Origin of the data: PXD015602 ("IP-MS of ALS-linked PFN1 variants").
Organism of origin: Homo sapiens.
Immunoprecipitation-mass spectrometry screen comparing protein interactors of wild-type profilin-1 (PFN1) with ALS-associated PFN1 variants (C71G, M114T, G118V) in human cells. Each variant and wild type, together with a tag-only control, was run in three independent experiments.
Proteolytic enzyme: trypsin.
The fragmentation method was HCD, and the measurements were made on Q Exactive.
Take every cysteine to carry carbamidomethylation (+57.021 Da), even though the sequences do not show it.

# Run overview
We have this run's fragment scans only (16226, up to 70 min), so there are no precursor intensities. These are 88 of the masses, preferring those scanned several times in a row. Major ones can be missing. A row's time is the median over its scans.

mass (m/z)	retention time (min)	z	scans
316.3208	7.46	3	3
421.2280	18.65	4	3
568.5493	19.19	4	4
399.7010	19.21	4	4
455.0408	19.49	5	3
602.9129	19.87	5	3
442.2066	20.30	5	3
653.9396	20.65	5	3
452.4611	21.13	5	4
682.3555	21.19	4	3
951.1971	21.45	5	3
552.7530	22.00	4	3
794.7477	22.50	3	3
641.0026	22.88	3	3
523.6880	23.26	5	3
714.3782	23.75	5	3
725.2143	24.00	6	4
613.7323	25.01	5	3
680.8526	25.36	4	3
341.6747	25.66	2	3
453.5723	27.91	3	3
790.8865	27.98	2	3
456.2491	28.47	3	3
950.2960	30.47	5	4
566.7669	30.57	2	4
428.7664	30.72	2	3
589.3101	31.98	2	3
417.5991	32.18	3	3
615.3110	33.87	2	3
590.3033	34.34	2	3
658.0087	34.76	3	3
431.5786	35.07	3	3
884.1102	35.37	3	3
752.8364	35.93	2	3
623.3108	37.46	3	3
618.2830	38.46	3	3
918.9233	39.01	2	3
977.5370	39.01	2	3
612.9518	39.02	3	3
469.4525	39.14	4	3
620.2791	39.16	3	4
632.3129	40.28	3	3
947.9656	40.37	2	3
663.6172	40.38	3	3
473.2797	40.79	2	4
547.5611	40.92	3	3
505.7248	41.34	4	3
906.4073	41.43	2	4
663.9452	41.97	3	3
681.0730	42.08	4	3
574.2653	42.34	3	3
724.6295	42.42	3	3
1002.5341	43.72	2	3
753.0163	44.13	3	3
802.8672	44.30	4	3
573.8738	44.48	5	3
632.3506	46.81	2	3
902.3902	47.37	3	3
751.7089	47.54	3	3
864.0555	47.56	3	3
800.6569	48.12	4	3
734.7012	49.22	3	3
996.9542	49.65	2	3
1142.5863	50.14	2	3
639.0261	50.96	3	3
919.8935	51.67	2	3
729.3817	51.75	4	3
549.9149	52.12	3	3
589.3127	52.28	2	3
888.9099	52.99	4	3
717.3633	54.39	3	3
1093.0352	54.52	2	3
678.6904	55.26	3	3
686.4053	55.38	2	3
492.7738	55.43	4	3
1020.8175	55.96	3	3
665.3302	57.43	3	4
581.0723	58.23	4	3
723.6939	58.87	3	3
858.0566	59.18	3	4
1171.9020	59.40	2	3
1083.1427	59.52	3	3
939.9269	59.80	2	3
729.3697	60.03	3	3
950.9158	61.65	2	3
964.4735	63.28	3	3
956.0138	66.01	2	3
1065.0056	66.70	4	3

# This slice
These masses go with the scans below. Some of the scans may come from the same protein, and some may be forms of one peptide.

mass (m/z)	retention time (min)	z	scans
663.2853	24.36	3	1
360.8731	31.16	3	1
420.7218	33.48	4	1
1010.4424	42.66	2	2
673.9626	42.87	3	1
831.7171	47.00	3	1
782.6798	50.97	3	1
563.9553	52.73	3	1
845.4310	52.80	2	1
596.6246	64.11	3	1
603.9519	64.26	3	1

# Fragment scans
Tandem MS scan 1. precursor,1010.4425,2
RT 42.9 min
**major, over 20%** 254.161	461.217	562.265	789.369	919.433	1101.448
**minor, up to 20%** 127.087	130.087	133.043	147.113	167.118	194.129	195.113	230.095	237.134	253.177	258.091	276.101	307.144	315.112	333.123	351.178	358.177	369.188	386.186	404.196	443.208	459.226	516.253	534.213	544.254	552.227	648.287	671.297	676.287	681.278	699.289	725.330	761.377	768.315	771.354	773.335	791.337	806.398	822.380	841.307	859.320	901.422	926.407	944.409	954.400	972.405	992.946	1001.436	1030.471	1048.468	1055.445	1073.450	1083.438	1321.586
Labelled peaks:
| m/z | ion |
|---|---|
| 534.21 | internal MRMD |
| 791.34 | b12-H2O^2 |
| 901.42 | b7-H2O |
| 919.43 | b7 |
| 954.40 | y7 |
| 1001.44 | precursor-H2O^2 |
| 1048.47 | b8-H2O |
| 1083.44 | y8-H2O |
| 1101.45 | y8 |
Leading candidate: REEEFDLFMRMDMDR (speculative, 25%)

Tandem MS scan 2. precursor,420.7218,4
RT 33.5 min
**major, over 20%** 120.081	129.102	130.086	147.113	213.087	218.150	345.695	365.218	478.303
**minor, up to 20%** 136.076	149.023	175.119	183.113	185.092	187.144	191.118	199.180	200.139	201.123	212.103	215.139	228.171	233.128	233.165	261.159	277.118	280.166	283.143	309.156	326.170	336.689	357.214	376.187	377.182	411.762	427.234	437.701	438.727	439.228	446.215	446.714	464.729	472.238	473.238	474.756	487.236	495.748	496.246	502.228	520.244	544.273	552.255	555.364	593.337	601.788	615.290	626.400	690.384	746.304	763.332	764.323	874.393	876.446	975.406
Labelled peaks:
| m/z | ion |
|---|---|
| 120.08 | immonium F |
| 129.10 | y1-H2O |
| 130.09 | y1-NH3 |
| 147.11 | y1 |
| 183.11 | y3^2 |
| 185.09 | internal PD-CO |
| 200.14 | y2-H2O |
| 201.12 | y2-NH3 |
| 212.10 | internal NP |
| 213.09 | internal PD |
| 218.15 | y2 |
| 228.17 | b2 |
| 233.17 | internal LF-CO |
| 261.16 | internal LF |
| 277.12 | internal FE |
| 326.17 | internal PDL |
| 336.69 | y6-H2O^2 |
| 345.70 | y6^2 |
| 357.21 | b3 |
| 365.22 | y3 |
| 376.19 | internal DLF |
| 438.73 | b7^2 |
| 439.23 | b7^2 isotope |
| 472.24 | b4 |
| 473.24 | internal PDLF |
| 478.30 | y4 |
| 487.24 | b8-NH3^2 |
| 495.75 | b8^2 |
| 496.25 | b8^2 isotope |
| 520.24 | internal EDKF |
| 544.27 | b9^2 |
| 601.79 | b10^2 |
| 690.38 | y6 |
| 876.45 | b7 |
Leading candidate: VKEDKFENPDLFAK (firm, 99%)

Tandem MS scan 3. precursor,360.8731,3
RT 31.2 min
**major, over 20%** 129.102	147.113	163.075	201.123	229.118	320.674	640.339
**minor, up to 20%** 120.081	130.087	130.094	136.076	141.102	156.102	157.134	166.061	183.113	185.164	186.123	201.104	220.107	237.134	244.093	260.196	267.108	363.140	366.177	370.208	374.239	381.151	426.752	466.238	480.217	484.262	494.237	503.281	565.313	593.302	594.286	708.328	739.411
Labelled peaks:
| m/z | ion |
|---|---|
| 129.10 | y1-H2O |
| 130.09 | y1-NH3 |
| 147.11 | y1 |
| 201.12 | a2 |
| 229.12 | b2 |
| 237.13 | internal VH |
| 244.09 | internal EN |
| 260.20 | y2 |
| 267.11 | internal HE |
| 320.67 | y5^2 |
| 363.14 | internal HEN-H2O |
| 366.18 | internal VHE |
| 370.21 | y6^2 |
| 374.24 | y3 |
| 381.15 | internal HEN |
| 426.75 | y7^2 |
| 480.22 | internal VHEN |
| 484.26 | y8^2 |
| 494.24 | internal HENL |
| 503.28 | y4 |
| 640.34 | y5 |
| 739.41 | y6 |
Leading candidate: LDIVHENLK (firm, 99%)

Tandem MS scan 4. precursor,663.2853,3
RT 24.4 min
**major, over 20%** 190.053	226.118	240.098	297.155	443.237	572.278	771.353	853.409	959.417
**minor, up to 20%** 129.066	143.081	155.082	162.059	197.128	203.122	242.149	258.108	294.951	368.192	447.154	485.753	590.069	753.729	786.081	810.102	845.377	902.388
Labelled peaks:
| m/z | ion |
|---|---|
| 129.07 | internal GA |
| 143.08 | internal AA |
| 155.08 | internal PG |
| 162.06 | a1 |
| 190.05 | b1 |
| 226.12 | internal QP |
| 240.10 | internal EQ-H2O |
| 258.11 | internal EQ |
| 297.16 | internal PGAA |
| 368.19 | internal PGAAA |
| 443.24 | y5 |
| 447.15 | b3 |
| 572.28 | y6 |
| 771.35 | y19^2 |
| 845.38 | y9 |
| 902.39 | y10 |
| 959.42 | y11 |
Leading candidate: (ac)-M(ox)EQPGAAASGAGGGSEEPGGGR (good, 90%)

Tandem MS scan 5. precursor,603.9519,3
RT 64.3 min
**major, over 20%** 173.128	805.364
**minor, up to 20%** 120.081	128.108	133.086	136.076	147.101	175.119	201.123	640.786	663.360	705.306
Labelled peaks:
| m/z | ion |
|---|---|
| 120.08 | immonium F |
| 173.13 | a2 |
| 175.12 | y1 |
| 201.12 | b2 |
| 640.79 | y10^2 |
| 663.36 | y5 |
| 705.31 | y11^2 |
| 805.36 | y13^2 |
Leading candidate: TVSIEEFFGDLNNFR and a sodium ion in place of a proton (+21.982 Da), position not fixed by the fragments (tentative, 40%)

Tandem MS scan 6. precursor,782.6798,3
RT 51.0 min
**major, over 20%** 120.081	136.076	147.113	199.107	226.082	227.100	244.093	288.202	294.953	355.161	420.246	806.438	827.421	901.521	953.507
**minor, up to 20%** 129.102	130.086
Labelled peaks:
| m/z | ion |
|---|---|
| 120.08 | immonium F |
| 129.10 | y1-H2O |
| 130.09 | y1-NH3 |
| 136.08 | immonium Y |
| 147.11 | y1 |
| 199.11 | internal EP-CO |
| 226.08 | b2-H2O |
| 227.10 | internal EP |
| 244.09 | b2 |
| 355.16 | internal PEQ |
| 420.25 | y4 |
| 806.44 | y8 |
| 953.51 | y9 |
Leading candidate: NEYDDLCEPEQFGVVMSSVK (good, 90%)

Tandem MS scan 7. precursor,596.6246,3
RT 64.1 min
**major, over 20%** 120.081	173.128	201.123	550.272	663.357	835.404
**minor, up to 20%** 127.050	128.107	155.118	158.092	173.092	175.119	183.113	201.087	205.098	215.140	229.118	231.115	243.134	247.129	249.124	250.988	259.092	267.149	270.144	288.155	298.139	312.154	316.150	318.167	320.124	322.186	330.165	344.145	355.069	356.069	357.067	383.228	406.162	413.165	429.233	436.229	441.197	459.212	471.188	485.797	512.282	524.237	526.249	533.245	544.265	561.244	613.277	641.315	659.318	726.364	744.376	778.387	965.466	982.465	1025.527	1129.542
Labelled peaks:
| m/z | ion |
|---|---|
| 120.08 | immonium F |
| 158.09 | y1-NH3 |
| 173.13 | a2 |
| 175.12 | y1 |
| 183.11 | b2-H2O |
| 201.12 | b2 |
| 205.10 | internal FG |
| 215.14 | internal IE-CO |
| 229.12 | internal DL |
| 243.13 | internal IE |
| 259.09 | internal EE |
| 270.14 | b3-H2O |
| 288.16 | b3 |
| 312.15 | internal SIE-H2O |
| 320.12 | internal FGD |
| 322.19 | y2 |
| 330.17 | internal SIE |
| 383.23 | b4-H2O |
| 406.16 | internal EEF |
| 429.23 | internal VSIE |
| 436.23 | y3 |
| 533.25 | y4-NH3 |
| 550.27 | y4 |
| 641.32 | b6-H2O |
| 659.32 | b6 |
| 663.36 | y5 |
| 778.39 | y6 |
| 835.40 | y7 |
| 982.47 | y8 |
| 1129.54 | y9 |
Leading candidate: TVSIEEFFGDLNNFR (firm, 99%)

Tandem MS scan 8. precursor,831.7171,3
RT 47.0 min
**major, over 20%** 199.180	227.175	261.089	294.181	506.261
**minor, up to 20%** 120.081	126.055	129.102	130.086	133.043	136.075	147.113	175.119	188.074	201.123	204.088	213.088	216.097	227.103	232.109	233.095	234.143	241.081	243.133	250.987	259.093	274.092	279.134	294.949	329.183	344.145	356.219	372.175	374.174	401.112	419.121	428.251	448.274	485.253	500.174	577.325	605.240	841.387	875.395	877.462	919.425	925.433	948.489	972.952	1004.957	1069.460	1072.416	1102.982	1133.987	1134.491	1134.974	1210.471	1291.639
Labelled peaks:
| m/z | ion |
|---|---|
| 120.08 | immonium F |
| 129.10 | y1-H2O |
| 130.09 | y1-NH3 |
| 133.04 | immonium C(cam) |
| 147.11 | y1 |
| 199.18 | a2 |
| 213.09 | internal DP |
| 216.10 | internal SQ |
| 227.18 | b2 |
| 241.08 | internal EE-H2O |
| 243.13 | internal IE |
| 259.09 | internal EE |
| 294.18 | y2 |
| 329.18 | internal SQI |
| 356.22 | b3 |
| 372.18 | internal IEE |
| 401.11 | internal EEC-H2O |
| 419.12 | internal EEC |
| 428.25 | internal VSQI |
| 485.25 | b4 |
| 506.26 | y4 |
| 605.24 | y10^2 |
| 875.40 | y15^2 |
| 972.95 | y17-CH4SO^2 |
| 1004.96 | y17^2 |
| 1069.46 | y18^2 |
| 1072.42 | y9 |
| 1133.99 | y19^2 |
Leading candidate: IIEECVSQIVLHCSGM(ox)DPDFK (good, 90%)

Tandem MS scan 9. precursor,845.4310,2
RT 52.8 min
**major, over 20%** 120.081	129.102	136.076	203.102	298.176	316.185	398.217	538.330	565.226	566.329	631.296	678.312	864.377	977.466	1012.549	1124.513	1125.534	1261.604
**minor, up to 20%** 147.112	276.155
Labelled peaks:
| m/z | ion |
|---|---|
| 120.08 | immonium F |
| 129.10 | y1-H2O |
| 147.11 | y1 |
| 203.10 | b2 |
| 276.16 | y2 |
| 298.18 | b3-H2O |
| 316.19 | b3 |
| 398.22 | internal LHF |
| 538.33 | a5 |
| 565.23 | y4 |
| 566.33 | b5 |
| 631.30 | y10^2 |
| 678.31 | y5 |
| 864.38 | y7 |
| 977.47 | y8 |
| 1012.55 | b9 |
| 1124.51 | y9 |
| 1261.60 | y10 |
Leading candidate: TTLLHFIADICEEK (firm, 99%)

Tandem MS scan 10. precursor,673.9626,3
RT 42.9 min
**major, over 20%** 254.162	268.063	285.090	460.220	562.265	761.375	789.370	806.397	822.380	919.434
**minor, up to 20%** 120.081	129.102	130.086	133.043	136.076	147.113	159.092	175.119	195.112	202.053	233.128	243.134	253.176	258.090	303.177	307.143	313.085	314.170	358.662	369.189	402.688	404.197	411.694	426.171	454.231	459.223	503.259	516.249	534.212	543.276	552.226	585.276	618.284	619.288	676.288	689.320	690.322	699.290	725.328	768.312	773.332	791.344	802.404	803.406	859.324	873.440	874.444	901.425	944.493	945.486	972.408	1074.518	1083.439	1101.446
Labelled peaks:
| m/z | ion |
|---|---|
| 175.12 | y1 |
| 503.26 | y5 |
| 618.28 | y6 |
| 768.31 | b8-H2O |
Leading candidate: AVAEEDNGSIGEETDSSPGR (speculative, 20%); else REEEFDLFMRMDMDR (speculative, 15%)
Another precursor seems to contribute: ASLEAAIADAEQR (2+), giving y2 303.18, b6 543.28, y6 689.32, y7 802.40, y8 873.44

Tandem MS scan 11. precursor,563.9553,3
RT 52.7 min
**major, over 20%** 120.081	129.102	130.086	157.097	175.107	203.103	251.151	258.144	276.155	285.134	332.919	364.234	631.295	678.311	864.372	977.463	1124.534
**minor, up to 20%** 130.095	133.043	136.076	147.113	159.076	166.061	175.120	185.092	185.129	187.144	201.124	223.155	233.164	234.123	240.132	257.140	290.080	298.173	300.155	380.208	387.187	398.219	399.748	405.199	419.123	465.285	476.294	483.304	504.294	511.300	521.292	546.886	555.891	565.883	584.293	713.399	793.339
The same neutral mass as scan 9, at another charge and at about the same time. The peaks in common include scan 9's b2, y1, y2, y5, y7, y8, y9 and y10^2.
Labelled peaks:
| m/z | ion |
|---|---|
| 120.08 | immonium F |
| 129.10 | y1-H2O |
| 130.09 | y1-NH3 |
| 133.04 | immonium C(cam) |
| 147.11 | y1 |
| 175.11 | a2 |
| 185.09 | b2-H2O |
| 185.13 | internal IA |
| 203.10 | b2 |
| 223.16 | internal LH-CO |
| 251.15 | internal LH |
| 257.14 | internal HF-CO |
| 258.14 | y2-H2O |
| 276.16 | y2 |
| 285.13 | internal HF |
| 290.08 | internal CE |
| 298.17 | b3-H2O |
| 300.16 | internal IAD |
| 364.23 | internal LLH |
| 387.19 | y3-H2O |
| 398.22 | internal LHF |
| 405.20 | y3 |
| 419.12 | internal CEE |
| 465.29 | internal TLLH |
| 511.30 | internal LLHF |
| 631.30 | y10^2 |
| 678.31 | y5 |
| 713.40 | b6 |
| 793.34 | y6 |
| 864.37 | y7 |
| 977.46 | y8 |
| 1124.53 | y9 |
Leading candidate: TTLLHFIADICEEK (firm, 99%)

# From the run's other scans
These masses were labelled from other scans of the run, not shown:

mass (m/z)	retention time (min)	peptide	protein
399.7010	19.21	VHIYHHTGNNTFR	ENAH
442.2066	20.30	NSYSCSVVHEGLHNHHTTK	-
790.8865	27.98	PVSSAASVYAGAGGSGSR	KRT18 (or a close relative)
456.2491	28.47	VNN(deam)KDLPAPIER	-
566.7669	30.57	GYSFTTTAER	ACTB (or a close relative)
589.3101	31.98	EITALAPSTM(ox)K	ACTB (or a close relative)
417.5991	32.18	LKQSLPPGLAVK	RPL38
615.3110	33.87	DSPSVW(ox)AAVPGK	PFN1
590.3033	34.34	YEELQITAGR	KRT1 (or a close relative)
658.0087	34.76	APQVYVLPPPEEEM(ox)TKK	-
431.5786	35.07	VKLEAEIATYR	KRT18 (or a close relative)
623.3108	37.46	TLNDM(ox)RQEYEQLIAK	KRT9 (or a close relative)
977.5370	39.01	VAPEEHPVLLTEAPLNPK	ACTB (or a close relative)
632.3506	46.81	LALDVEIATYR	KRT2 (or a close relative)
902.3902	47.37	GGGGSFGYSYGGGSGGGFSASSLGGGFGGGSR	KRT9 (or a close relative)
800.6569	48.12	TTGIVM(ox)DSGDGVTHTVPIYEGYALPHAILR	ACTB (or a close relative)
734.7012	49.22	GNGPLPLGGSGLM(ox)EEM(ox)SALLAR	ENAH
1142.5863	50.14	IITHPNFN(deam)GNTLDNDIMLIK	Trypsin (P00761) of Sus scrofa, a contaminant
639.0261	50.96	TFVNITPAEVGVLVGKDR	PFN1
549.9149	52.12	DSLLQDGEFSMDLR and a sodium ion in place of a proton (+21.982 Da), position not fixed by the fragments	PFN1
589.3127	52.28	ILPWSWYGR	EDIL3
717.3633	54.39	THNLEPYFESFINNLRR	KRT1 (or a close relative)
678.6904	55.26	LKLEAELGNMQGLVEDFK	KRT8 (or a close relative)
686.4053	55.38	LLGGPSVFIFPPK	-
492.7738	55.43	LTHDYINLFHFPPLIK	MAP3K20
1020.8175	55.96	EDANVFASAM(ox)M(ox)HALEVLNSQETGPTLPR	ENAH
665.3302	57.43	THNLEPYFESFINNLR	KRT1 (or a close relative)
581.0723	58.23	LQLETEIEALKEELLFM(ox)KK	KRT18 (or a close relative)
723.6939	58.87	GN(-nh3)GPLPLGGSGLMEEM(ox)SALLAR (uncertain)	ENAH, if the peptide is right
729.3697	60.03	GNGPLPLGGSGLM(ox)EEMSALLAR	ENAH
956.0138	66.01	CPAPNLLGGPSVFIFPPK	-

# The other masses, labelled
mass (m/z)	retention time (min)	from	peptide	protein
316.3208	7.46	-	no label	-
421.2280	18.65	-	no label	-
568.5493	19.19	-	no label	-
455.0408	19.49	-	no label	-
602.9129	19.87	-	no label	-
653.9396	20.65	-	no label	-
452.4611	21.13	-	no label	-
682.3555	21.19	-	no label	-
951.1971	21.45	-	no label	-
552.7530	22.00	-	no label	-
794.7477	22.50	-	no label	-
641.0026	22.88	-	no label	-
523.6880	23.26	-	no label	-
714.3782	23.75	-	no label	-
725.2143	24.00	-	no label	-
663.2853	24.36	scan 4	(ac)-M(ox)EQPGAAASGAGGGSEEPGGGR	DIAPH2
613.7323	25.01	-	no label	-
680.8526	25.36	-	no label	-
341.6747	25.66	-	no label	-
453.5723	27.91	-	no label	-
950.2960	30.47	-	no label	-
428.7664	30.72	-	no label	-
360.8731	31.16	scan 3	LDIVHENLK	CDK17
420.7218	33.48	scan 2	VKEDKFENPDLFAK	DIAPH2
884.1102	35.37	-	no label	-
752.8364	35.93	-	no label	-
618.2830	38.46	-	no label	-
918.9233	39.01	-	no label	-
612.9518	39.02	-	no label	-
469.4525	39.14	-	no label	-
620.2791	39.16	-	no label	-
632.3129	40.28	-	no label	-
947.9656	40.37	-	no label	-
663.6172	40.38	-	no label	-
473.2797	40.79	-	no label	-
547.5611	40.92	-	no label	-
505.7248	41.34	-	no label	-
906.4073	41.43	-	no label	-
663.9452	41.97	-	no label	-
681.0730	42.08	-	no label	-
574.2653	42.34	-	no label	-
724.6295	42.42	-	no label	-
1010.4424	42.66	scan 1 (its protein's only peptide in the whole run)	REEEFDLFMRMDMDR (only a guess)	SMARCA2, if the peptide is right (rests on one peptide)
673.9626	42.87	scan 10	AVAEEDNGSIGEETDSSPGR (only a guess)	-
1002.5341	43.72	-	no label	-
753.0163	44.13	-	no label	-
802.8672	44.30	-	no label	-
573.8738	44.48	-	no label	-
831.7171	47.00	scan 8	IIEECVSQIVLHCSGM(ox)DPDFK	DIAPH2
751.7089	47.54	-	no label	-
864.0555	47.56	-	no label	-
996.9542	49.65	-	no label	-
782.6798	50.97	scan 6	NEYDDLCEPEQFGVVMSSVK	DIAPH2
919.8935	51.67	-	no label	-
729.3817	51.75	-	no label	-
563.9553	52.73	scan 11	TTLLHFIADICEEK	DIAPH2
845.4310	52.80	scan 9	TTLLHFIADICEEK	DIAPH2
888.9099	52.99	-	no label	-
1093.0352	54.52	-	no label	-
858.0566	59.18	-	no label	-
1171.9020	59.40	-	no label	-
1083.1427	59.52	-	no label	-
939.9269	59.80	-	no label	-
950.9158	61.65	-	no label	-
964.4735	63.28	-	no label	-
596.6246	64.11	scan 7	TVSIEEFFGDLNNFR	DIAPH2
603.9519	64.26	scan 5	TVSIEEFFGDLNNFR, carrying a sodium ion in place of a proton (+21.982 Da) at an undetermined site (only a guess)	DIAPH2, if the peptide is right
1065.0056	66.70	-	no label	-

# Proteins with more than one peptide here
- Scans 2, 4, 6, 7, 8, 9 and 11: 6 peptides of Protein diaphanous homolog 2 (DIAPH2, O60879). These scans cover residues 1-22, 448-468, 660-673, 769-788, 874-887 and 985-999 of its 1101 residues. Scan 5 may belong here too.